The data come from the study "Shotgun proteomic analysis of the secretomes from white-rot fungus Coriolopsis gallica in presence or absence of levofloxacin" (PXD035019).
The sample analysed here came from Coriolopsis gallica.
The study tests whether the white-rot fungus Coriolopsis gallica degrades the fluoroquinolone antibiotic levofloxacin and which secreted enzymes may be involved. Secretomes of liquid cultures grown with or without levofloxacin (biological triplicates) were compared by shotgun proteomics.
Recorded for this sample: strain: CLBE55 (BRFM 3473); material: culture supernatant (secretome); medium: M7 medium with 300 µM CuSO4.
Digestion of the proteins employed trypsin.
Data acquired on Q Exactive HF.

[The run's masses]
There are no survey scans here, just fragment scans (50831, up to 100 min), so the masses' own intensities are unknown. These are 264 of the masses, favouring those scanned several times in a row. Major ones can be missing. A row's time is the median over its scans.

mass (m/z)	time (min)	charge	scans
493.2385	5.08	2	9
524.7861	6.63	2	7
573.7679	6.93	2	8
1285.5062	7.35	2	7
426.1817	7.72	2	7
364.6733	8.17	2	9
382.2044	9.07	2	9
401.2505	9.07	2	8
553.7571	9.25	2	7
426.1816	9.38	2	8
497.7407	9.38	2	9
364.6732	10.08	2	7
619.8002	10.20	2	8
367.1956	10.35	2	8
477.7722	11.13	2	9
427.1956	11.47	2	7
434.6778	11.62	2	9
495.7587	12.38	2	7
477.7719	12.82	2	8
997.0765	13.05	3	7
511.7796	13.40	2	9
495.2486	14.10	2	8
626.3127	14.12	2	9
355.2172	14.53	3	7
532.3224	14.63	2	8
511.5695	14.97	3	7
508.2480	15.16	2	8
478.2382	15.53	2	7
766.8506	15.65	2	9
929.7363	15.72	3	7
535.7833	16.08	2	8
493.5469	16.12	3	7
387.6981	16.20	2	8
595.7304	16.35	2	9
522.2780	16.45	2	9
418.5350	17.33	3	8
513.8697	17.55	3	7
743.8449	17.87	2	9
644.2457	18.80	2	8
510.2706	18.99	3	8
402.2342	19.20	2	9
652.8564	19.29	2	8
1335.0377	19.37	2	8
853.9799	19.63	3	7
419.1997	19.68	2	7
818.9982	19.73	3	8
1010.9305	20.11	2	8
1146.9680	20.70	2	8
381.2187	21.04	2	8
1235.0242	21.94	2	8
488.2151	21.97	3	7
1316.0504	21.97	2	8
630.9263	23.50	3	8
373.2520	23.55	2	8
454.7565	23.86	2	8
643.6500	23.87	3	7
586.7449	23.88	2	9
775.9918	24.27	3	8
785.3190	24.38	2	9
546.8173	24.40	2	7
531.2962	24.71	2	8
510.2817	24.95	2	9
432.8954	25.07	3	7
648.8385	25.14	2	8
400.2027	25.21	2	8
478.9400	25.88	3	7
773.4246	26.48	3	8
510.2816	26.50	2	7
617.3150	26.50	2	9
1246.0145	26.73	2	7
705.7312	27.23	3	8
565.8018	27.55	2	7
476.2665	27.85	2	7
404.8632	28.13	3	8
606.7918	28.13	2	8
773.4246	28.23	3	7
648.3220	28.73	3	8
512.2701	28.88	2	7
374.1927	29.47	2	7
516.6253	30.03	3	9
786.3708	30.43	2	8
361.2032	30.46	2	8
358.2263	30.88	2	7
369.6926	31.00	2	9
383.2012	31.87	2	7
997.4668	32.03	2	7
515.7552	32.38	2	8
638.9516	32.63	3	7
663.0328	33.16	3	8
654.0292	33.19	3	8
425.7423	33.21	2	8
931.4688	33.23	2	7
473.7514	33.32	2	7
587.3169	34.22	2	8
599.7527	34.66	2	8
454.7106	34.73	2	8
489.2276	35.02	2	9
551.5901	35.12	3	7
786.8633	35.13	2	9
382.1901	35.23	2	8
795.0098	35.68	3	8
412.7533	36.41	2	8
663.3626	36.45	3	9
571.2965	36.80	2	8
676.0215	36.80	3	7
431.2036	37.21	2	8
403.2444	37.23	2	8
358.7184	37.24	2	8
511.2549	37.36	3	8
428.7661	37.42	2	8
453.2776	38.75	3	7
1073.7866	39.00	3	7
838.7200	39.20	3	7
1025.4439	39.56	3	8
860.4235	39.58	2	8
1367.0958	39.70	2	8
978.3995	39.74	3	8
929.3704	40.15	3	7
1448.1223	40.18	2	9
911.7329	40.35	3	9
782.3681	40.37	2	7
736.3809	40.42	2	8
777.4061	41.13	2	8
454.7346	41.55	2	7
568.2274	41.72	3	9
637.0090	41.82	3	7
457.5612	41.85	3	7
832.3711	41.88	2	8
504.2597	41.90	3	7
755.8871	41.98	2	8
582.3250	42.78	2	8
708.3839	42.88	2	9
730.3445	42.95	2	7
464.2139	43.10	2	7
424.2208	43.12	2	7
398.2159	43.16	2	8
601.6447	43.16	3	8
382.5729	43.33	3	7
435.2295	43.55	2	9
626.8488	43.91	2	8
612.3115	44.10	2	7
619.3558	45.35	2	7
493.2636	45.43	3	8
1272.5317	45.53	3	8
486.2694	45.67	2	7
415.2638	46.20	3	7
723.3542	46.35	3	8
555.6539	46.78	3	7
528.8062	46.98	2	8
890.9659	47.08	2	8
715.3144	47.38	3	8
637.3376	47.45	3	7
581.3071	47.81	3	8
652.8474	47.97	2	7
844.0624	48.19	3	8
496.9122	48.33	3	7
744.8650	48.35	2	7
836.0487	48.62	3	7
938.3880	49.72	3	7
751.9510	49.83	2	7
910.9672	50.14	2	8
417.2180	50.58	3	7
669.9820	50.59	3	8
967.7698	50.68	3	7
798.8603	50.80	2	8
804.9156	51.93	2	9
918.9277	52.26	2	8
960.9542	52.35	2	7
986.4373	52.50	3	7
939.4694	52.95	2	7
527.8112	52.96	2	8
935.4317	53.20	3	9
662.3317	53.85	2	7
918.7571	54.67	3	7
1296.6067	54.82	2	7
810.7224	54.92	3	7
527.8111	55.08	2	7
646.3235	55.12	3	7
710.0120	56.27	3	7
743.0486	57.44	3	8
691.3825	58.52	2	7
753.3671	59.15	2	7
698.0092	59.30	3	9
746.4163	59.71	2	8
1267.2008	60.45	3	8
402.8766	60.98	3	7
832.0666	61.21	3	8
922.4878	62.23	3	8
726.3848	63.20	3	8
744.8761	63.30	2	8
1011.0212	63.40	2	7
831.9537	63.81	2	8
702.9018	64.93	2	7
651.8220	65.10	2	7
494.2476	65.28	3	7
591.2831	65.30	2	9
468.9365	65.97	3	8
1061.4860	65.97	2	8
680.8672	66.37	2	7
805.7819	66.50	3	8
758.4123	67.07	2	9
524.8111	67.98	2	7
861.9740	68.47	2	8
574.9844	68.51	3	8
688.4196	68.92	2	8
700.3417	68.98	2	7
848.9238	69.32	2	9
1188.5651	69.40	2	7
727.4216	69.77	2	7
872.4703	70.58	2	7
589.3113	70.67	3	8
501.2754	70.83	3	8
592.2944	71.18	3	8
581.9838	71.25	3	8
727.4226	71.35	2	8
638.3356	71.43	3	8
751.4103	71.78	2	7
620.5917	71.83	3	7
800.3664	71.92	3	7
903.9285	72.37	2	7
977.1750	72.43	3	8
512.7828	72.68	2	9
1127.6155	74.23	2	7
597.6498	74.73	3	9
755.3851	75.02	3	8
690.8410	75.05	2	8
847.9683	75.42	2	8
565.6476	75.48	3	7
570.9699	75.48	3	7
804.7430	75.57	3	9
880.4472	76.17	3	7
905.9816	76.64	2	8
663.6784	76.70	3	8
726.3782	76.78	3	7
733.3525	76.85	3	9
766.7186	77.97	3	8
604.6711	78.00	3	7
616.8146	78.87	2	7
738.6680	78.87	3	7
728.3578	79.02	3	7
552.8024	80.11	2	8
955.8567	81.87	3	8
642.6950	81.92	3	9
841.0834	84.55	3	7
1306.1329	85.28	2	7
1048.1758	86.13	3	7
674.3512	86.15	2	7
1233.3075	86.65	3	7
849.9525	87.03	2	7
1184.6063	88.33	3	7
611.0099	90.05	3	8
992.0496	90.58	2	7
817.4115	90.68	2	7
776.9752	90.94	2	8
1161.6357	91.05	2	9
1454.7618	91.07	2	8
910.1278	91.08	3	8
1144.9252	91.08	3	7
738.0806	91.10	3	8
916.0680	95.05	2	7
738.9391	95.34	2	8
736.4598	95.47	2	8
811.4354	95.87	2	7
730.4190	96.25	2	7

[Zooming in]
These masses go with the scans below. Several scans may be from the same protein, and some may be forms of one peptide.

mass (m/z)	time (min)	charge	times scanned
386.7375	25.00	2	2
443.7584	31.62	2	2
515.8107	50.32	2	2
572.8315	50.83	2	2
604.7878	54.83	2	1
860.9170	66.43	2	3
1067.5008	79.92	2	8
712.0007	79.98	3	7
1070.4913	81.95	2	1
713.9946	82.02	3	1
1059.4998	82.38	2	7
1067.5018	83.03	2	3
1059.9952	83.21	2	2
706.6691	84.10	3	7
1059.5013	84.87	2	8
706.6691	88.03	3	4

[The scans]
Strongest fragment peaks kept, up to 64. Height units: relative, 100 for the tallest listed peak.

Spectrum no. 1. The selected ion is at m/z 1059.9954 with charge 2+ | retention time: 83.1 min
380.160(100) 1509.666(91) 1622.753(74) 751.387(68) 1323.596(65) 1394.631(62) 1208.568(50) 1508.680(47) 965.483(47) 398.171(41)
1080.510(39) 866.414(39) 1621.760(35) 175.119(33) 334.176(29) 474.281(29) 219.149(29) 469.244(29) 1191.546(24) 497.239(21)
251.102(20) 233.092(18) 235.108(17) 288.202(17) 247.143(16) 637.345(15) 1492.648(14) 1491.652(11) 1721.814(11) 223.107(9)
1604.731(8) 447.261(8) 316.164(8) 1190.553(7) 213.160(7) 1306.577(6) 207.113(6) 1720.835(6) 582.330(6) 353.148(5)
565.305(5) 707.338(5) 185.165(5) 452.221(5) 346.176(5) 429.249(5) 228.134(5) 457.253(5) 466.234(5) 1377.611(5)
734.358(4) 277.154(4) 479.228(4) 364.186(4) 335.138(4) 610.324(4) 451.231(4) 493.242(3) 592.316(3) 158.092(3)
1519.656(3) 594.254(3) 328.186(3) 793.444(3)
Leading candidate: YSFVLN(deam)ADQDVDNYWIR
P(correct): 60%
Other possibilities: YSFVLNADQDVDNYWIR with an M+1 precursor - 35%
The 1 Da shift has two readings: isotope or deamidation.
Source protein: laccase (lcc1, A0A1X9J0N4, Coriolopsis gallica)
Marked peaks, taking the likeliest candidate:
  175.119 y1
  288.202 y2
  474.281 y3
  637.345 y4
  751.387 y5
  866.414 y6
  965.483 y7
  1080.510 y8
  1208.568 y9
  1323.596 y10
  1394.631 y11
  1509.666 y12
  1622.753 y13
  1721.814 y14
  251.102 b2
  398.171 b3
  497.239 b4
  610.324 b5
  158.092 y1-NH3
  457.253 y3-NH3
  734.358 y5-NH3
  1190.553 y9-H2O
  1191.546 y9-NH3
  1306.577 y10-NH3
  1377.611 y11-NH3
  1491.652 y12-H2O
  1604.731 y13-H2O
  233.092 b2-H2O
  380.160 b3-H2O
  479.228 b4-H2O
  592.316 b5-H2O
  707.338 b6-H2O
  223.107 a2
  469.244 a4
  582.330 a5
  185.165 int(VL-CO)
  207.113 int(SF-CO)
  213.160 int(VL)
  219.149 int(FV-CO)
  235.108 int(SF)
  247.143 int(FV)
  316.164 int(SFV-H2O)
  328.186 int(VLN(deam))
  334.176 int(SFV)
  447.261 int(SFVL)
  1492.648 y12-H2O iso1

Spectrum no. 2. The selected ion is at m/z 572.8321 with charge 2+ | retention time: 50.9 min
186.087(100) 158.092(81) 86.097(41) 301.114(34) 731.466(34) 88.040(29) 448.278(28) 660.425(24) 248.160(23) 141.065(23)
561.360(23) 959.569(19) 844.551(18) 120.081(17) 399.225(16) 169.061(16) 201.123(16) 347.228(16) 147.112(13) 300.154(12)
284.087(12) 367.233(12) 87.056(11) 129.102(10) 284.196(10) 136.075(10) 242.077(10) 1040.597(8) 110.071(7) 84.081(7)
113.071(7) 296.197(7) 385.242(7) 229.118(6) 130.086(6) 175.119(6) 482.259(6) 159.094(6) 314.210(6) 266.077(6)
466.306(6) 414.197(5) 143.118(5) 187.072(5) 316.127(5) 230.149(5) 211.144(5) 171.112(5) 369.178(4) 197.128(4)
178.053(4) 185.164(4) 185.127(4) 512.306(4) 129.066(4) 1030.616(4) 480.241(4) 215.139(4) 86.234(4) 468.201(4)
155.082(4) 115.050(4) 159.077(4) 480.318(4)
Leading candidate: NADLAVITVTK
P(correct): 99%
Source protein: laccase (lcc1, A0A1X9J0N4, Coriolopsis gallica)
Marked peaks:
  147.112 y1
  248.160 y2
  347.228 y3
  448.278 y4
  561.360 y5
  660.425 y6
  731.466 y7
  844.551 y8
  959.569 y9
  1030.616 y10
  186.087 b2
  301.114 b3
  414.197 b4
  129.102 y1-H2O
  130.086 y1-NH3
  230.149 y2-H2O
  169.061 b2-NH3
  284.087 b3-NH3
  87.056 a1
  158.092 a2
  143.118 int(AV-CO)
  159.077 int(AD-CO)
  171.112 int(AV)
  185.127 int(LA)
  187.072 int(AD)
  197.128 int(IT-H2O)
  201.123 int(TV)
  215.139 int(IT)
  229.118 int(DL)
  284.196 int(LAV)
  296.197 int(VIT-H2O)
  300.154 int(ADL)
  314.210 int(VIT)
  385.242 int(AVIT)
  399.225 int(DLAV)
  84.081 K-NH3 immonium
  86.097 L/I immonium
  88.040 D immonium
  159.094 a2 iso1

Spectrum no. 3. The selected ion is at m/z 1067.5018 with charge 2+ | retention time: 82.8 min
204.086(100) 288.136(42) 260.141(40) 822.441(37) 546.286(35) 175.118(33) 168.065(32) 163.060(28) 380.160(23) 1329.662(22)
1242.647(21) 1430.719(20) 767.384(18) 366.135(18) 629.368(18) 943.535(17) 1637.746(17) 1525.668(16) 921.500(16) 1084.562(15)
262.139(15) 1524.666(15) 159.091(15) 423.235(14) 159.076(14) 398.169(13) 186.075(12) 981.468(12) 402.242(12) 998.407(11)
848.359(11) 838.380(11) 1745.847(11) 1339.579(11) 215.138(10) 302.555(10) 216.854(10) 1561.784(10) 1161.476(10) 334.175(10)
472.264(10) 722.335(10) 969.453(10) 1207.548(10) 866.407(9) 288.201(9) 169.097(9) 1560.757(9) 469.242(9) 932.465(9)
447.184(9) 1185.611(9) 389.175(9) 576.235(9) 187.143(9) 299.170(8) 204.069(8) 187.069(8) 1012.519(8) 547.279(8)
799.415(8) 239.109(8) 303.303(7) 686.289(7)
Leading candidate: YSFVLNADQDVDNYW(ox)IR
P(correct): 70%
Source protein: laccase (lcc1, A0A1X9J0N4, Coriolopsis gallica), if the peptide is right
Marked peaks:
  175.118 y1
  288.201 y2
  767.384 y5
  981.468 y7
  1339.579 y10
  1524.666 y12
  1637.746 y13
  398.169 b3
  472.264 y3-H2O
  380.160 b3-H2O
  159.091 W immonium
  1525.668 y12 iso1

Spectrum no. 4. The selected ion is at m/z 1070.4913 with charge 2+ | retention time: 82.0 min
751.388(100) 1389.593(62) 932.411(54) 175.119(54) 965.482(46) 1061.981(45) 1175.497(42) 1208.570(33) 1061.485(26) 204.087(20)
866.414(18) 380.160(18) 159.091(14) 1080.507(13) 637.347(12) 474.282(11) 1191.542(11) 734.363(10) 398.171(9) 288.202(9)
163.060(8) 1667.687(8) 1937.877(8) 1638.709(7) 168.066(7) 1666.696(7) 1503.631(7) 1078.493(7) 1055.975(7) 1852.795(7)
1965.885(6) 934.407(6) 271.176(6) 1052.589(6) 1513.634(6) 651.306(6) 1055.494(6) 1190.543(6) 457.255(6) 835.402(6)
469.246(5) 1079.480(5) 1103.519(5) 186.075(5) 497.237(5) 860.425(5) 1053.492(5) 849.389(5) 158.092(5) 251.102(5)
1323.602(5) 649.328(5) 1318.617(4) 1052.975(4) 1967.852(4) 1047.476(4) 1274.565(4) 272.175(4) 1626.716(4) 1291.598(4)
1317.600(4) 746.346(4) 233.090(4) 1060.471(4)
Leading candidate: unidentified

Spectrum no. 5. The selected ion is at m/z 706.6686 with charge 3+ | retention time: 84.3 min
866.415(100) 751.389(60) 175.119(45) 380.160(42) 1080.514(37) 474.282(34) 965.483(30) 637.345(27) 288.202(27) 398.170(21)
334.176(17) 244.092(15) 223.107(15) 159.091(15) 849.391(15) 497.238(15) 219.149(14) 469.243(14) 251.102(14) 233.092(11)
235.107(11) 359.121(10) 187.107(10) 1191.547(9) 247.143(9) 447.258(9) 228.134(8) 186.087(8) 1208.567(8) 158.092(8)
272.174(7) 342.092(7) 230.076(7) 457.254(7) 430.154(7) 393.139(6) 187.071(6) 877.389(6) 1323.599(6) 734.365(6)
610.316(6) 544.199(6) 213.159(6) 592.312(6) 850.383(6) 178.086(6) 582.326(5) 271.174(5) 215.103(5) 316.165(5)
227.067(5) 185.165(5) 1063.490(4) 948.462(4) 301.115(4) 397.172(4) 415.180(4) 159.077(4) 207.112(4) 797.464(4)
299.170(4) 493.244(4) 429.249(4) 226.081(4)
Leading candidate: YSFVLNADQDVDNYWIR
P(correct): 99%
Source protein: laccase (lcc1, A0A1X9J0N4, Coriolopsis gallica)
Marked peaks:
  175.119 y1
  288.202 y2
  474.282 y3
  637.345 y4
  751.389 y5
  866.415 y6
  965.483 y7
  1080.514 y8
  1208.567 y9
  1323.599 y10
  251.102 b2
  398.170 b3
  497.238 b4
  158.092 y1-NH3
  271.174 y2-NH3
  457.254 y3-NH3
  734.365 y5-NH3
  849.391 y6-NH3
  948.462 y7-NH3
  1063.490 y8-NH3
  1191.547 y9-NH3
  233.092 b2-H2O
  380.160 b3-H2O
  592.312 b5-H2O
  223.107 a2
  469.243 a4
  159.077 int(AD-CO)
  185.165 int(VL-CO)
  186.087 int(NA)
  187.071 int(AD)
  187.107 int(DV-CO)
  207.112 int(SF-CO)
  213.159 int(VL)
  215.103 int(DV)
  219.149 int(FV-CO)
  228.134 int(LN)
  230.076 int(DN)
  235.107 int(SF)
  244.092 int(DQ)
  247.143 int(FV)
  299.170 int(LNA)
  301.115 int(NAD)
  316.165 int(SFV-H2O)
  334.176 int(SFV)
  359.121 int(DQD)
  393.139 int(DNY)
  430.154 int(ADQD)
  447.258 int(SFVL)
  159.091 W immonium
  850.383 y6-NH3 iso1

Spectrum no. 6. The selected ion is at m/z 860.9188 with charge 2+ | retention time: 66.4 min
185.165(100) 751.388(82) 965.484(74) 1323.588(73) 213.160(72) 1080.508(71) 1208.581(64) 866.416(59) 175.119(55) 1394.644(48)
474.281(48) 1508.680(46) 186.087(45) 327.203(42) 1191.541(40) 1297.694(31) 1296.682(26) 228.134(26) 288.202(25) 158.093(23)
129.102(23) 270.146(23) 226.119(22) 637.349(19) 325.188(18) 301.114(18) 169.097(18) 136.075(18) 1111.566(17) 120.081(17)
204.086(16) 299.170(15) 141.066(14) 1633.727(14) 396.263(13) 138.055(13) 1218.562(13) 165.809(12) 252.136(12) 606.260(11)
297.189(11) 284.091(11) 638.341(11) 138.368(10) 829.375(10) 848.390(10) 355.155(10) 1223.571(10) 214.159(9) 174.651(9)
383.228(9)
Relative to scan 5, the neutral mass is about 397.16 Da lighter. Shared peaks include scan 5's y3, y4, y5, y6, y7, y8, y9 and y10.
Leading candidate: VLNADQDVDNYWIR
P(correct): 99%
Source protein: laccase (lcc1, A0A1X9J0N4, Coriolopsis gallica)
Marked peaks:
  175.119 y1
  288.202 y2
  474.281 y3
  637.349 y4
  751.388 y5
  866.416 y6
  965.484 y7
  1080.508 y8
  1208.581 y9
  1323.588 y10
  1394.644 y11
  1508.680 y12
  213.160 b2
  327.203 b3
  158.093 y1-NH3
  1191.541 y9-NH3
  185.165 a2
  186.087 int(NA)
  228.134 int(LN)
  299.170 int(LNA)
  301.114 int(NAD)
  136.075 Y immonium
  214.159 b2 iso1
  638.341 y4 iso1

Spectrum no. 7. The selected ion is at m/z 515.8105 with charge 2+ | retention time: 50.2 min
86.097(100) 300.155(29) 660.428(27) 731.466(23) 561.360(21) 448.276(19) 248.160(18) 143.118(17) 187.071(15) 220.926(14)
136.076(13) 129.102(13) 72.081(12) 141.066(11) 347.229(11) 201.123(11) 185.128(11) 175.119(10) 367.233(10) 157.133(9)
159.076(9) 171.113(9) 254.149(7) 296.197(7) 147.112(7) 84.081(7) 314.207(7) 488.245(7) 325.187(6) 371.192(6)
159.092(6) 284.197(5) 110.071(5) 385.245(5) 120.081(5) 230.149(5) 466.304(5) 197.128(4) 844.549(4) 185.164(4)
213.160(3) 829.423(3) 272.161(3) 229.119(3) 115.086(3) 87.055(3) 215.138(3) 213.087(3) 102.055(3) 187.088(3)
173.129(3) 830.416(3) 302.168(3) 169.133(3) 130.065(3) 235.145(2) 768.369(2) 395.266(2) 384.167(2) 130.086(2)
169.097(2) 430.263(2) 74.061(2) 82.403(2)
Compared with scan 2, the neutral mass is about 114.04 Da lighter. Recurring here: that scan's y1, y2, y3, y4, y5, y6, y7 and y8. Shifted by that mass: scan 2's b3 to 187.071 (b2 here), b4 to 300.155 (b3 here).
Leading candidate: ADLAVITVTK
P(correct): 99%
Source protein: laccase (lcc1, A0A1X9J0N4, Coriolopsis gallica)
Marked peaks:
  147.112 y1
  248.160 y2
  347.229 y3
  448.276 y4
  561.360 y5
  660.428 y6
  731.466 y7
  844.549 y8
  187.071 b2
  300.155 b3
  371.192 b4
  129.102 y1-H2O
  130.086 y1-NH3
  230.149 y2-H2O
  430.263 y4-H2O
  159.076 a2
  272.161 a3
  143.118 int(AV-CO)
  157.133 int(LA-CO)
  171.113 int(AV)
  173.129 int(TV-CO)
  185.128 int(LA)
  185.164 int(VI-CO)
  197.128 int(IT-H2O)
  201.123 int(TV)
  213.160 int(VI)
  215.138 int(IT)
  229.119 int(DL)
  284.197 int(LAV)
  296.197 int(VIT-H2O)
  302.168 int(TVT)
  314.207 int(VIT)
  385.245 int(AVIT)
  72.081 V immonium
  74.061 T immonium
  84.081 K-NH3 immonium
  86.097 L/I immonium

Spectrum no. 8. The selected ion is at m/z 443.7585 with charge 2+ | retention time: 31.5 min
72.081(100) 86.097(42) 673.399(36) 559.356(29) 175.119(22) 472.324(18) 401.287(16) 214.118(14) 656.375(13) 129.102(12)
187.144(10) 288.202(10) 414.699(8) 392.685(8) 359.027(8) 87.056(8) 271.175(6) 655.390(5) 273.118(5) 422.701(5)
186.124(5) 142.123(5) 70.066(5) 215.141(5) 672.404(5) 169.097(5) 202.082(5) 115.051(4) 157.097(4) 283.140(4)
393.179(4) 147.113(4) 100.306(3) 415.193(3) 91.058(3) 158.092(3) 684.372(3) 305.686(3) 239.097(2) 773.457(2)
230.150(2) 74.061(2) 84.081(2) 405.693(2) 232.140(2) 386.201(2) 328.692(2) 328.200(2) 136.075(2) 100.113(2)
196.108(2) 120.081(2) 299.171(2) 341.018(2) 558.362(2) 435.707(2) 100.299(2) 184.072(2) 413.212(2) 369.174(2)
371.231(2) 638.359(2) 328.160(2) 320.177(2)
Leading candidate: GGVNSAILR
P(correct): 99%
Source protein: laccase (lcc1, A0A1X9J0N4, Coriolopsis gallica)
Marked peaks:
  175.119 y1
  288.202 y2
  401.287 y3
  472.324 y4
  559.356 y5
  673.399 y6
  115.051 b2
  214.118 b3
  328.160 b4
  415.193 b5
  158.092 y1-NH3
  271.175 y2-NH3
  655.390 y6-H2O
  656.375 y6-NH3
  328.200 y6-H2O^2+
  328.692 y6-NH3^2+
  196.108 b3-H2O
  87.056 a2
  186.124 a3
  129.102 int(GV-CO)
  157.097 int(GV)
  184.072 int(NS-H2O)
  202.082 int(NS)
  273.118 int(NSA)
  386.201 int(NSAI)
  72.081 V immonium
  86.097 L/I immonium

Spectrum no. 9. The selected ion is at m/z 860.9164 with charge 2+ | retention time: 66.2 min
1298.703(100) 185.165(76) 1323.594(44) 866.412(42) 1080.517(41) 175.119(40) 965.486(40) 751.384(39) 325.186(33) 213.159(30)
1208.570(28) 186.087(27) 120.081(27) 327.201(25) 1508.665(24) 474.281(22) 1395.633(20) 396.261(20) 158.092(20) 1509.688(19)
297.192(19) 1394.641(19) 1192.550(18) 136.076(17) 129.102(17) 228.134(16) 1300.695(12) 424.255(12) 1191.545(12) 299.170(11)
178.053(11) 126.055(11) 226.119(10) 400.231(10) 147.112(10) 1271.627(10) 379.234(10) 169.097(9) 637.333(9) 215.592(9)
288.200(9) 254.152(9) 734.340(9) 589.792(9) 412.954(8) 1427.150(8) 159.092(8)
Same precursor as scan 6 and at about the same time. Recurring here: scan 6's y5, y6, y7, y8, y9, y10, y11 and y12.
Leading candidate: VLNADQDVDNYWIR
P(correct): 99%
Source protein: laccase (lcc1, A0A1X9J0N4, Coriolopsis gallica)
Marked peaks:
  175.119 y1
  288.200 y2
  474.281 y3
  637.333 y4
  751.384 y5
  866.412 y6
  965.486 y7
  1080.517 y8
  1208.570 y9
  1323.594 y10
  1394.641 y11
  1508.665 y12
  213.159 b2
  327.201 b3
  158.092 y1-NH3
  1191.545 y9-NH3
  185.165 a2
  186.087 int(NA)
  228.134 int(LN)
  299.170 int(LNA)
  136.076 Y immonium
  159.092 W immonium
  1192.550 y9-NH3 iso1
  1395.633 y11 iso1
  1509.688 y12 iso1

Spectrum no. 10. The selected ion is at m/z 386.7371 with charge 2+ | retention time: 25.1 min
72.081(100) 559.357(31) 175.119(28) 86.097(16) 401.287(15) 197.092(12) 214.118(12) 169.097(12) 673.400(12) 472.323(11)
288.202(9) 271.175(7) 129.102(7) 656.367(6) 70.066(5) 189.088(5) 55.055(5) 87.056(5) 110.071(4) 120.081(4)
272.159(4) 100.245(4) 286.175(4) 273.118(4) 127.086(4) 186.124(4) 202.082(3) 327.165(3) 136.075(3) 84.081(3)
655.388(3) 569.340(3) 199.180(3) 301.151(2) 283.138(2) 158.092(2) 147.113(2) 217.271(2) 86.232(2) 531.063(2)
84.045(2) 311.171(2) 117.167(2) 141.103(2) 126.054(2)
Compared with scan 8, this peptide measures about 114.04 Da lighter. The peaks in common include scan 8's y1, y2, y3, y4, y5 and y6. Shifted by that mass: that scan's b4 to 214.118 (b2 here), b5 to 301.151 (b3 here).
Leading candidate: VNSAILR
P(correct): 99%
Source protein: laccase (lcc1, A0A1X9J0N4, Coriolopsis gallica)
Marked peaks:
  175.119 y1
  288.202 y2
  401.287 y3
  472.323 y4
  559.357 y5
  673.400 y6
  214.118 b2
  301.151 b3
  158.092 y1-NH3
  271.175 y2-NH3
  655.388 y6-H2O
  656.367 y6-NH3
  197.092 b2-NH3
  283.138 b3-H2O
  186.124 a2
  202.082 int(NS)
  272.159 int(SAI)
  273.118 int(NSA)
  72.081 V immonium
  86.097 L/I immonium
  87.056 N immonium

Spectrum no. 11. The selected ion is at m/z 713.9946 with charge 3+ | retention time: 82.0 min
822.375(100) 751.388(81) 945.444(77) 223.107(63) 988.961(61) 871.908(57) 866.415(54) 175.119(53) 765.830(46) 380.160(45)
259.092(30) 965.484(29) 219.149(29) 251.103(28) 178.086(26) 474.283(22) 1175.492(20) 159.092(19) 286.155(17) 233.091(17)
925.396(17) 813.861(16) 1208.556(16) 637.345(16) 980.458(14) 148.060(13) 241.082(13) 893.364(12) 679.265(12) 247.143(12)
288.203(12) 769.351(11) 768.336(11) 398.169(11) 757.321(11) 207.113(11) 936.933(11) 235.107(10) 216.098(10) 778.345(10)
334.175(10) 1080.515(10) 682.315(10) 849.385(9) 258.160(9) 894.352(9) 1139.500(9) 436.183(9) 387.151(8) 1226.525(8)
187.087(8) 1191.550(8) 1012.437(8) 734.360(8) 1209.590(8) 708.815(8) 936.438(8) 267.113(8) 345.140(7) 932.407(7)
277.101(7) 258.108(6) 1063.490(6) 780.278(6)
Relative to scan 5, the neutral mass is about 21.98 Da heavier. Shared peaks include scan 5's y2, y3, y4, y5, y6, y7, y8 and y9.
Leading candidate: YSFVLNADQDVDNYWIR + a sodium ion in place of a proton (+21.982 Da) (site open)
P(correct): 90%
Source protein: laccase (lcc1, A0A1X9J0N4, Coriolopsis gallica)
Marked peaks:
  175.119 y1
  288.203 y2
  474.283 y3
  637.345 y4
  751.388 y5
  866.415 y6
  965.484 y7
  1080.515 y8
  1208.556 y9
  708.815 y11^2+
  765.830 y12^2+
  822.375 y13^2+
  871.908 y14^2+
  945.444 y15^2+
  988.961 y16^2+
  251.103 b2
  398.169 b3
  932.407 b8
  1175.492 b10
  734.360 y5-NH3
  849.385 y6-NH3
  1063.490 y8-NH3
  1191.550 y9-NH3
  757.321 y12-NH3^2+
  813.861 y13-NH3^2+
  936.438 y15-H2O^2+
  936.933 y15-NH3^2+
  233.091 b2-H2O
  380.160 b3-H2O
  223.107 a2
  207.113 int(SF-CO)
  219.149 int(FV-CO)
  235.107 int(SF)
  247.143 int(FV)
  334.175 int(SFV)
  436.183 int(LNAD(na))
  159.092 W immonium

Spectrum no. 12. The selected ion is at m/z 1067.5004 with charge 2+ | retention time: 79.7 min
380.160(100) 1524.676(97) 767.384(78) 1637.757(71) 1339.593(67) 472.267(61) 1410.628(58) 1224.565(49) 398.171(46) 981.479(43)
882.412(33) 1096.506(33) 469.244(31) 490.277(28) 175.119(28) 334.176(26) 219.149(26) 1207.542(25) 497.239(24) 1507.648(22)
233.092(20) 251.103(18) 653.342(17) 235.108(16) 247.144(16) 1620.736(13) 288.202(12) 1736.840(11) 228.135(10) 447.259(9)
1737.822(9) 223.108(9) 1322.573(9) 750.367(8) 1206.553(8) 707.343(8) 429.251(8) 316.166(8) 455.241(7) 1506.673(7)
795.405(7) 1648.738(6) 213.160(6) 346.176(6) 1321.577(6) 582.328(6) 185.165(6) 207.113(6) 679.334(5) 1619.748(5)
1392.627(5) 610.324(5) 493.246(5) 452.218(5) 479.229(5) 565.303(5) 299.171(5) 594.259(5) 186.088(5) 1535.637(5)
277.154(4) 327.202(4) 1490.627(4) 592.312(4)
Against scan 5, the neutral mass is about 16.00 Da heavier. The peaks in common include that scan's b2, b3, b4, y1 and y2. Shifted by that mass: scan 5's y3 to 490.277, y4 to 653.342, y5 to 767.384, y6 to 882.412, y7 to 981.479.
Leading candidate: YSFVLNADQDVDNYW(ox)IR
P(correct): 90%
Source protein: laccase (lcc1, A0A1X9J0N4, Coriolopsis gallica)
Marked peaks:
  175.119 y1
  288.202 y2
  490.277 y3
  653.342 y4
  767.384 y5
  882.412 y6
  981.479 y7
  1096.506 y8
  1224.565 y9
  1339.593 y10
  1410.628 y11
  1524.676 y12
  1637.757 y13
  251.103 b2
  398.171 b3
  497.239 b4
  610.324 b5
  795.405 b7
  472.267 y3-H2O
  1206.553 y9-H2O
  1207.542 y9-NH3
  1321.577 y10-H2O
  1322.573 y10-NH3
  1392.627 y11-H2O
  1506.673 y12-H2O
  1507.648 y12-NH3
  1619.748 y13-H2O
  1620.736 y13-NH3
  233.092 b2-H2O
  380.160 b3-H2O
  479.229 b4-H2O
  592.312 b5-H2O
  707.343 b6-NH3
  223.108 a2
  469.244 a4
  582.328 a5
  185.165 int(VL-CO)
  186.088 int(NA)
  207.113 int(SF-CO)
  213.160 int(VL)
  219.149 int(FV-CO)
  228.135 int(LN)
  235.108 int(SF)
  247.144 int(FV)
  299.171 int(LNA)
  316.166 int(W(ox)I)
  327.202 int(VLN)
  334.176 int(SFV)
  447.259 int(SFVL)

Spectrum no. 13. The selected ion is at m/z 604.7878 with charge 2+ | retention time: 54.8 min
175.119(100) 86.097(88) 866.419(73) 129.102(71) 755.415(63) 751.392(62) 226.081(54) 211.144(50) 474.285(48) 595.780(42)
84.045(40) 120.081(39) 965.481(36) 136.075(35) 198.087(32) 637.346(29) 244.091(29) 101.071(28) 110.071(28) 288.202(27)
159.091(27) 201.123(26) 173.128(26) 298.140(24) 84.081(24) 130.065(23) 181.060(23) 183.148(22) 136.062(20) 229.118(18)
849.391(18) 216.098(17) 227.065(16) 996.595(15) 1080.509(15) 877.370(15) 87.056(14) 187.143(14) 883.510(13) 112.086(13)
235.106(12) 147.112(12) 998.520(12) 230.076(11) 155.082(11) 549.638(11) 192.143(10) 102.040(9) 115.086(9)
Against scan 9, this peptide measures about 512.26 Da lighter. The peaks in common include scan 9's y1, y2, y3, y4, y5, y6, y7 and y8.
Leading candidate: QDVDNYWIR
P(correct): 99%
Source protein: laccase (lcc1, A0A1X9J0N4, Coriolopsis gallica)
Marked peaks:
  175.119 y1
  288.202 y2
  474.285 y3
  637.346 y4
  751.392 y5
  866.419 y6
  965.481 y7
  1080.509 y8
  244.091 b2
  849.391 y6-NH3
  226.081 b2-H2O
  227.065 b2-NH3
  101.071 a1
  216.098 a2
  595.780 precursor-H2O^2+
  230.076 int(DN)
  84.045 Q-NH3 immonium
  86.097 L/I immonium
  87.056 N immonium
  112.086 R-NH3 immonium
  136.075 Y immonium
  159.091 W immonium

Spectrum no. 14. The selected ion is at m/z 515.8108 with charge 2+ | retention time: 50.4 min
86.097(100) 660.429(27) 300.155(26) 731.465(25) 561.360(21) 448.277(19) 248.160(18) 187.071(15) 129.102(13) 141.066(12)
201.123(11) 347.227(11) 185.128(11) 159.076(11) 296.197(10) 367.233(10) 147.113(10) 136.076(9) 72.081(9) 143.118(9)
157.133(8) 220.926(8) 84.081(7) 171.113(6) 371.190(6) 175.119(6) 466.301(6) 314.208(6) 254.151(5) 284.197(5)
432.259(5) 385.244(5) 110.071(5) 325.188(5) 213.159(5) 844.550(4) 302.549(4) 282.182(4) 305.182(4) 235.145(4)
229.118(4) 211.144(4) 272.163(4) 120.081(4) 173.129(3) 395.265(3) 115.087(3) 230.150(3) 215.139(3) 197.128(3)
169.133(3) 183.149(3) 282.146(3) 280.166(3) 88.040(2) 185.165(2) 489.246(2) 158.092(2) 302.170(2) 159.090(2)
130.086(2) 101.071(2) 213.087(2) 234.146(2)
The same precursor as scan 7 and at about the same time. Shared peaks include that scan's y1, y2, y3, y4, y5, y6, y7 and y8.
Leading candidate: ADLAVITVTK
P(correct): 99%
Source protein: laccase (lcc1, A0A1X9J0N4, Coriolopsis gallica)
Marked peaks:
  147.113 y1
  248.160 y2
  347.227 y3
  448.277 y4
  561.360 y5
  660.429 y6
  731.465 y7
  844.550 y8
  187.071 b2
  300.155 b3
  371.190 b4
  129.102 y1-H2O
  130.086 y1-NH3
  230.150 y2-H2O
  282.146 b3-H2O
  159.076 a2
  272.163 a3
  143.118 int(AV-CO)
  157.133 int(LA-CO)
  171.113 int(AV)
  173.129 int(TV-CO)
  185.128 int(LA)
  185.165 int(VI-CO)
  197.128 int(IT-H2O)
  201.123 int(TV)
  213.159 int(VI)
  215.139 int(IT)
  229.118 int(DL)
  284.197 int(LAV)
  296.197 int(VIT-H2O)
  302.170 int(TVT)
  314.208 int(VIT)
  385.244 int(AVIT)
  72.081 V immonium
  84.081 K-NH3 immonium
  86.097 L/I immonium
  88.040 D immonium

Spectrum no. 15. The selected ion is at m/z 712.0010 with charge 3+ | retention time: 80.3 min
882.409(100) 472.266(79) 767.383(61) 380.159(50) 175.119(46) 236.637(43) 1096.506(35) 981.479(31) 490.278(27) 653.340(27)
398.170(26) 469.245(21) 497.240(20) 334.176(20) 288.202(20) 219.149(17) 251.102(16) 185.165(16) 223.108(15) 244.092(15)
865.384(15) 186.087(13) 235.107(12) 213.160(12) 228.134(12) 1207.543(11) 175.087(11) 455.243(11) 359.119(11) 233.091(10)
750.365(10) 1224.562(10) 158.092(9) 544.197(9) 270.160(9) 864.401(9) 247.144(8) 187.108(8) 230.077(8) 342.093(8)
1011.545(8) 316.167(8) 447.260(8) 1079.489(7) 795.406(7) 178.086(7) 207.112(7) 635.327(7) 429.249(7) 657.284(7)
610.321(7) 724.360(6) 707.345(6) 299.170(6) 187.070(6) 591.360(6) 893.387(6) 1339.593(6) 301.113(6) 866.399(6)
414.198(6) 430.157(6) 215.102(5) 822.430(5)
The same neutral mass as scan 12, in a different charge state. Recurring here: that scan's y3, y4, y5, y6, y7, y8, y9 and y10.
Leading candidate: YSFVLNADQDVDNYW(ox)IR
P(correct): 90%
Source protein: laccase (lcc1, A0A1X9J0N4, Coriolopsis gallica)
Marked peaks:
  175.119 y1
  288.202 y2
  490.278 y3
  653.340 y4
  767.383 y5
  882.409 y6
  981.479 y7
  1096.506 y8
  1224.562 y9
  1339.593 y10
  251.102 b2
  398.170 b3
  497.240 b4
  610.321 b5
  724.360 b6
  795.406 b7
  158.092 y1-NH3
  472.266 y3-H2O
  635.327 y4-H2O
  864.401 y6-H2O
  865.384 y6-NH3
  1207.543 y9-NH3
  233.091 b2-H2O
  380.159 b3-H2O
  707.345 b6-NH3
  223.108 a2
  469.245 a4
  185.165 int(VL-CO)
  186.087 int(NA)
  187.070 int(AD)
  187.108 int(DV-CO)
  207.112 int(SF-CO)
  213.160 int(VL)
  215.102 int(DV)
  219.149 int(FV-CO)
  228.134 int(LN)
  230.077 int(DN)
  235.107 int(SF)
  244.092 int(DQ)
  247.144 int(FV)
  299.170 int(LNA)
  301.113 int(NAD)
  316.167 int(W(ox)I)
  334.176 int(SFV)
  359.119 int(DQD)
  414.198 int(LNAD)
  430.157 int(ADQD)
  447.260 int(SFVL)
  866.399 y6-NH3 iso1

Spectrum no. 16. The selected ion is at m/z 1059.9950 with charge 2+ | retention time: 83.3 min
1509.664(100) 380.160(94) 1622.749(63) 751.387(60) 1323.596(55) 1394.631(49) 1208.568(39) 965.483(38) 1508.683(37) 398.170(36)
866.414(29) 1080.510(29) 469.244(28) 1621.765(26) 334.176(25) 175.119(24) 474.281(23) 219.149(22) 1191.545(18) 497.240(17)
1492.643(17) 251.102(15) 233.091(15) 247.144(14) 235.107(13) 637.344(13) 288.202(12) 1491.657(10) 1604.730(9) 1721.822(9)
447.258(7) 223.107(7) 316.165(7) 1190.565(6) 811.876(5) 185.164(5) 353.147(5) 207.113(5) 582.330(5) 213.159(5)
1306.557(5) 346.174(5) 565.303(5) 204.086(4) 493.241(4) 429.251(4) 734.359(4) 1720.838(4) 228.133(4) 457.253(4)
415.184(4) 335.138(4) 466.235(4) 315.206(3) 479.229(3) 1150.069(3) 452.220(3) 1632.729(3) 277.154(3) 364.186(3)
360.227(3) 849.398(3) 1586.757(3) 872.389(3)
Relative to scan 5, the neutral mass is about 0.99 Da heavier. Recurring here: that scan's y3, y4, y5, y6, y7, y8, y9 and y10.
Leading candidate: YSFVLN(deam)ADQDVDNYWIR
P(correct): 98%
Source protein: laccase (lcc1, A0A1X9J0N4, Coriolopsis gallica)
Marked peaks:
  175.119 y1
  288.202 y2
  474.281 y3
  637.344 y4
  751.387 y5
  866.414 y6
  965.483 y7
  1080.510 y8
  1208.568 y9
  1323.596 y10
  1394.631 y11
  1509.664 y12
  1622.749 y13
  811.876 y13^2+
  1721.822 y14
  251.102 b2
  398.170 b3
  497.240 b4
  457.253 y3-NH3
  734.359 y5-NH3
  1190.565 y9-H2O
  1191.545 y9-NH3
  1306.557 y10-NH3
  1491.657 y12-H2O
  1492.643 y12-NH3
  1604.730 y13-H2O
  233.091 b2-H2O
  380.160 b3-H2O
  479.229 b4-H2O
  223.107 a2
  469.244 a4
  185.164 int(VL-CO)
  207.113 int(SF-CO)
  213.159 int(VL)
  219.149 int(FV-CO)
  235.107 int(SF)
  247.144 int(FV)
  316.165 int(SFV-H2O)
  334.176 int(SFV)
  360.227 int(FVL)
  415.184 int(LN(deam)AD)
  447.258 int(SFVL)

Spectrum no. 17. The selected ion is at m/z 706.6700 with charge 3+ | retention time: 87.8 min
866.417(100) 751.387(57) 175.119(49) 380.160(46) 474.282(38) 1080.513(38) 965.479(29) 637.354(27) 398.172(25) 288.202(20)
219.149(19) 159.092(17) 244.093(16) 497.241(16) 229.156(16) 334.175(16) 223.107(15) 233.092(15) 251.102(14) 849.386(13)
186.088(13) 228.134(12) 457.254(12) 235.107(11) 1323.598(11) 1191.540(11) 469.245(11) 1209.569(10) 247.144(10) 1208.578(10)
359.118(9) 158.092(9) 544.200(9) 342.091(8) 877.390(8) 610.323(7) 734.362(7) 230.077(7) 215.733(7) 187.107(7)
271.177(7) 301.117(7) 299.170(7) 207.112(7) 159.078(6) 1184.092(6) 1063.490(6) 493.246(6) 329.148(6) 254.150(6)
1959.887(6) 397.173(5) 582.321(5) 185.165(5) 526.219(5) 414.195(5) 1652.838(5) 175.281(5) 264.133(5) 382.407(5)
The same precursor as scan 5, but 4 min later. Shared peaks include that scan's y3, y4, y5, y6, y7, y8, y9 and y10.
Leading candidate: YSFVLNADQDVDNYWIR
P(correct): 99%
Source protein: laccase (lcc1, A0A1X9J0N4, Coriolopsis gallica)
Marked peaks:
  175.119 y1
  288.202 y2
  474.282 y3
  637.354 y4
  751.387 y5
  866.417 y6
  965.479 y7
  1080.513 y8
  1208.578 y9
  1323.598 y10
  251.102 b2
  398.172 b3
  497.241 b4
  610.323 b5
  158.092 y1-NH3
  271.177 y2-NH3
  457.254 y3-NH3
  734.362 y5-NH3
  849.386 y6-NH3
  1063.490 y8-NH3
  1191.540 y9-NH3
  233.092 b2-H2O
  380.160 b3-H2O
  223.107 a2
  469.245 a4
  582.321 a5
  186.088 int(NA)
  207.112 int(SF-CO)
  219.149 int(FV-CO)
  228.134 int(LN)
  230.077 int(DN)
  235.107 int(SF)
  244.093 int(DQ)
  247.144 int(FV)
  299.170 int(LNA)
  301.117 int(NAD)
  329.148 int(VDN)
  334.175 int(SFV)
  359.118 int(DQD)
  414.195 int(LNAD)
  159.092 W immonium
  1209.569 y9 iso1

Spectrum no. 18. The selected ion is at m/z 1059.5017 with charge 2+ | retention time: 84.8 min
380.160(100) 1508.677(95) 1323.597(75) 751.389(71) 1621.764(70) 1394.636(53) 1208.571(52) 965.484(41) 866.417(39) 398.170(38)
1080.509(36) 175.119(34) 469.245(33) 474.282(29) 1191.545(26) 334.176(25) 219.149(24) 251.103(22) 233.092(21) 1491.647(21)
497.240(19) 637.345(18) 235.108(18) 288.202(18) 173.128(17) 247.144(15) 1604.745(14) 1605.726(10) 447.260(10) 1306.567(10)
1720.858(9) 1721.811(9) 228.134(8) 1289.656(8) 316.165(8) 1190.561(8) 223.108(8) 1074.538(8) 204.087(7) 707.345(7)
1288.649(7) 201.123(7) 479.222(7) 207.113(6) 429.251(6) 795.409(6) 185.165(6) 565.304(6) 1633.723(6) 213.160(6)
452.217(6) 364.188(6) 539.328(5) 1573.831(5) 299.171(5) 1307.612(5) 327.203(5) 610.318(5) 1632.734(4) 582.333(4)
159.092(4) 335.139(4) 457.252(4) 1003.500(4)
Same neutral mass as scan 17, in a different charge state, but 3 min earlier. Recurring here: that scan's y3, y4, y5, y6, y7, y8, y9 and y10.
Leading candidate: YSFVLNADQDVDNYWIR
P(correct): 99%
Source protein: laccase (lcc1, A0A1X9J0N4, Coriolopsis gallica)
Marked peaks:
  175.119 y1
  288.202 y2
  474.282 y3
  637.345 y4
  751.389 y5
  866.417 y6
  965.484 y7
  1080.509 y8
  1208.571 y9
  1323.597 y10
  1394.636 y11
  1508.677 y12
  1621.764 y13
  251.103 b2
  398.170 b3
  497.240 b4
  610.318 b5
  795.409 b7
  457.252 y3-NH3
  1190.561 y9-H2O
  1191.545 y9-NH3
  1306.567 y10-NH3
  1491.647 y12-NH3
  1604.745 y13-NH3
  233.092 b2-H2O
  380.160 b3-H2O
  707.345 b6-NH3
  223.108 a2
  469.245 a4
  582.333 a5
  185.165 int(VL-CO)
  207.113 int(SF-CO)
  213.160 int(VL)
  219.149 int(FV-CO)
  228.134 int(LN)
  235.108 int(SF)
  247.144 int(FV)
  299.171 int(LNA)
  316.165 int(SFV-H2O)
  327.203 int(VLN)
  334.176 int(SFV)
  447.260 int(SFVL)
  159.092 W immonium
  1605.726 y13-NH3 iso1

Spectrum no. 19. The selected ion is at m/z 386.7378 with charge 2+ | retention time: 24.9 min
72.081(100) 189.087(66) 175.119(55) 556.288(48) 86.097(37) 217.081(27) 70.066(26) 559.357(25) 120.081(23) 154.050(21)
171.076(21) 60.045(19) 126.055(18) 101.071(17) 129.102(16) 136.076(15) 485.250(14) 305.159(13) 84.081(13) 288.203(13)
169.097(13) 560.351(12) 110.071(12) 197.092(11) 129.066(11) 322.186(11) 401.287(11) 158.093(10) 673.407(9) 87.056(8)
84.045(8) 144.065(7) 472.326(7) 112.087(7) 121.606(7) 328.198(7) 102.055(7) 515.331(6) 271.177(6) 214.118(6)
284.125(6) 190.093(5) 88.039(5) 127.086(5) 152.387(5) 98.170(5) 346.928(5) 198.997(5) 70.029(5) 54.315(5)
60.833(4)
The same precursor as scan 10 and at about the same time. Shared peaks include that scan's b2, y1, y2, y3, y4, y5 and y6.
Leading candidate: VNSAILR
P(correct): 99%
Source protein: laccase (lcc1, A0A1X9J0N4, Coriolopsis gallica)
Marked peaks:
  175.119 y1
  288.203 y2
  401.287 y3
  472.326 y4
  559.357 y5
  673.407 y6
  214.118 b2
  158.093 y1-NH3
  271.177 y2-NH3
  328.198 y6-H2O^2+
  197.092 b2-NH3
  284.125 b3-NH3
  60.045 S immonium
  72.081 V immonium
  86.097 L/I immonium
  87.056 N immonium
  112.087 R-NH3 immonium
  560.351 y5 iso1

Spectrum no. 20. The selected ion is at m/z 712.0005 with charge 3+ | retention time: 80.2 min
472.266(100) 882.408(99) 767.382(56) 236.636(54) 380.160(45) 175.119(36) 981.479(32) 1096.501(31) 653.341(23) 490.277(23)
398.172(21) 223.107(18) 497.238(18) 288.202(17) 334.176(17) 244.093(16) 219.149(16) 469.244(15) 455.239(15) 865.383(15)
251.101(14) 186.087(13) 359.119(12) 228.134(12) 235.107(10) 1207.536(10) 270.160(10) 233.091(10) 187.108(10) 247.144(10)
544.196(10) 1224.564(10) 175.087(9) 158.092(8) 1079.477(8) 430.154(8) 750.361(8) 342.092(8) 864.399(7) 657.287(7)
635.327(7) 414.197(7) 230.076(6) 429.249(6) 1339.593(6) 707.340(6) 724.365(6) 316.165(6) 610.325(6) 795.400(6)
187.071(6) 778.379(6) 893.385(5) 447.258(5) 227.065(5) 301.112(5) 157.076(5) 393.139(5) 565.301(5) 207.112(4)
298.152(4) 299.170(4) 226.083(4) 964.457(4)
The same precursor as scan 15 and at about the same time. Recurring here: that scan's y3, y4, y5, y6, y7, y8, y9 and y10.
Leading candidate: YSFVLNADQDVDNYW(ox)IR
P(correct): 90%
Source protein: laccase (lcc1, A0A1X9J0N4, Coriolopsis gallica)
Marked peaks:
  175.119 y1
  288.202 y2
  490.277 y3
  653.341 y4
  767.382 y5
  882.408 y6
  981.479 y7
  1096.501 y8
  1224.564 y9
  1339.593 y10
  251.101 b2
  398.172 b3
  497.238 b4
  610.325 b5
  724.365 b6
  795.400 b7
  158.092 y1-NH3
  472.266 y3-H2O
  635.327 y4-H2O
  750.361 y5-NH3
  864.399 y6-H2O
  865.383 y6-NH3
  964.457 y7-NH3
  1079.477 y8-NH3
  1207.536 y9-NH3
  233.091 b2-H2O
  380.160 b3-H2O
  707.340 b6-NH3
  778.379 b7-NH3
  223.107 a2
  469.244 a4
  186.087 int(NA)
  187.071 int(AD)
  207.112 int(SF-CO)
  219.149 int(FV-CO)
  228.134 int(LN)
  230.076 int(DN)
  235.107 int(SF)
  244.093 int(DQ)
  247.144 int(FV)
  299.170 int(LNA)
  301.112 int(NAD)
  316.165 int(W(ox)I)
  334.176 int(SFV)
  359.119 int(DQD)
  393.139 int(DNY)
  414.197 int(LNAD)
  430.154 int(ADQD)
  447.258 int(SFVL)

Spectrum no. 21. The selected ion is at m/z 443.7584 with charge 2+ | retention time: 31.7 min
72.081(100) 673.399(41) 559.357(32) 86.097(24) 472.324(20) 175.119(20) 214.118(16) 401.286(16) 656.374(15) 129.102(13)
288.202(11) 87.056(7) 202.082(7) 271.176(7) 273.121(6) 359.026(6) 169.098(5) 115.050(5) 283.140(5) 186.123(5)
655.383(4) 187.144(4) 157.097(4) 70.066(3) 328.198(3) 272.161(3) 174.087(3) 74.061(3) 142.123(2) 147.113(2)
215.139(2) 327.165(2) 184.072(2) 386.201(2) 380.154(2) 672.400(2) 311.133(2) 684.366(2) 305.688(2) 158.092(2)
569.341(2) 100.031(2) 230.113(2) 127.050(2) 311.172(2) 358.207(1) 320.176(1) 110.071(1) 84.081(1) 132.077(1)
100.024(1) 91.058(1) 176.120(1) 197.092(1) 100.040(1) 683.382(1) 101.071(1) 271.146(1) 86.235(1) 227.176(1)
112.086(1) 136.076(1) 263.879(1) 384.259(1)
Same precursor as scan 8 and at about the same time. Shared peaks include scan 8's b2, b3, y1, y2, y3, y4, y5 and y6.
Leading candidate: GGVNSAILR
P(correct): 99%
Source protein: laccase (lcc1, A0A1X9J0N4, Coriolopsis gallica)
Marked peaks:
  175.119 y1
  288.202 y2
  401.286 y3
  472.324 y4
  559.357 y5
  673.399 y6
  115.050 b2
  214.118 b3
  158.092 y1-NH3
  271.176 y2-NH3
  384.259 y3-NH3
  655.383 y6-H2O
  656.374 y6-NH3
  328.198 y6-H2O^2+
  311.133 b4-NH3
  87.056 a2
  186.123 a3
  129.102 int(GV-CO)
  157.097 int(GV)
  174.087 int(NS-CO)
  184.072 int(NS-H2O)
  202.082 int(NS)
  227.176 int(IL)
  272.161 int(SAI)
  273.121 int(NSA)
  386.201 int(NSAI)
  72.081 V immonium
  86.097 L/I immonium
  112.086 R-NH3 immonium
  176.120 y1 iso1

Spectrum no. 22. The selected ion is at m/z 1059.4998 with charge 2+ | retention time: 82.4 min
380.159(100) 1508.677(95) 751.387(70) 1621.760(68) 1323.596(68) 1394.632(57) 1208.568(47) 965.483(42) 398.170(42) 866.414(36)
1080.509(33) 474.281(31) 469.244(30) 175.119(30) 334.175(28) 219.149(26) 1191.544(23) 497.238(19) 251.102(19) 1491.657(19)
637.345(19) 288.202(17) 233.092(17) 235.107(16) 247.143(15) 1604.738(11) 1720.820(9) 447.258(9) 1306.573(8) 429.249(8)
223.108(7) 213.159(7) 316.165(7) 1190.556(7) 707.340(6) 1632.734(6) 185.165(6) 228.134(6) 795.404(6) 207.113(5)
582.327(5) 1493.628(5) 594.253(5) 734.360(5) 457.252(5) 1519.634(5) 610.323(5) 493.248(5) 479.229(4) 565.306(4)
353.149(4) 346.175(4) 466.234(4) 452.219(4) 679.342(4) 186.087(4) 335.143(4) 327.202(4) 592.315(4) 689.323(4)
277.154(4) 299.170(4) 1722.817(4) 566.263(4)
The same neutral mass as scan 5, in a different charge state, but 2 min earlier. The peaks in common include that scan's y3, y4, y5, y6, y7, y8, y9 and y10.
Leading candidate: YSFVLNADQDVDNYWIR
P(correct): 99%
Source protein: laccase (lcc1, A0A1X9J0N4, Coriolopsis gallica)
Marked peaks:
  175.119 y1
  288.202 y2
  474.281 y3
  637.345 y4
  751.387 y5
  866.414 y6
  965.483 y7
  1080.509 y8
  1208.568 y9
  1323.596 y10
  1394.632 y11
  1508.677 y12
  1621.760 y13
  1720.820 y14
  251.102 b2
  398.170 b3
  497.238 b4
  610.323 b5
  795.404 b7
  457.252 y3-NH3
  734.360 y5-NH3
  1190.556 y9-H2O
  1191.544 y9-NH3
  1306.573 y10-NH3
  1491.657 y12-NH3
  1604.738 y13-NH3
  233.092 b2-H2O
  380.159 b3-H2O
  479.229 b4-H2O
  592.315 b5-H2O
  707.340 b6-NH3
  223.108 a2
  469.244 a4
  582.327 a5
  185.165 int(VL-CO)
  186.087 int(NA)
  207.113 int(SF-CO)
  213.159 int(VL)
  219.149 int(FV-CO)
  228.134 int(LN)
  235.107 int(SF)
  247.143 int(FV)
  299.170 int(LNA)
  316.165 int(SFV-H2O)
  327.202 int(VLN)
  334.175 int(SFV)
  447.258 int(SFVL)

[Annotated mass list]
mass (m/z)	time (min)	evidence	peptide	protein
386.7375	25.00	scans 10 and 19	VNSAILR	lcc1
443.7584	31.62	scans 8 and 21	GGVNSAILR	lcc1
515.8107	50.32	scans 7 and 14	ADLAVITVTK	lcc1
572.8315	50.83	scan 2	NADLAVITVTK	lcc1
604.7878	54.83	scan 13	QDVDNYWIR	lcc1
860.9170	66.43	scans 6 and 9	VLNADQDVDNYWIR	lcc1
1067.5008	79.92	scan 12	YSFVLNADQDVDNYW(ox)IR	lcc1
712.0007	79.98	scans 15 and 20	YSFVLNADQDVDNYW(ox)IR	lcc1
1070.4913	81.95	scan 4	unknown	-
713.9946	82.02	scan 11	YSFVLNADQDVDNYWIR with a sodium ion in place of a proton (+21.982 Da) (unlocalised)	lcc1
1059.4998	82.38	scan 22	YSFVLNADQDVDNYWIR	lcc1
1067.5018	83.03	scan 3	YSFVLNADQDVDNYW(ox)IR (uncertain)	lcc1, if the peptide is right
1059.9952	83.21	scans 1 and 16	YSFVLN(deam)ADQDVDNYWIR	lcc1
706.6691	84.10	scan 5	YSFVLNADQDVDNYWIR	lcc1
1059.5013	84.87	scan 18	YSFVLNADQDVDNYWIR	lcc1
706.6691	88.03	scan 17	YSFVLNADQDVDNYWIR	lcc1

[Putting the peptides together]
- Scans 1, 2, 5, 6, 7, 8, 9, 10, 11, 12, 13, 14, 15, 16, 17, 18, 19, 20, 21 and 22: 7 peptides of laccase (lcc1, A0A1X9J0N4, Coriolopsis gallica). These scans cover residues 202-212, 264-280 and 292-300 of its 517 residues. Scan 3 may belong here too.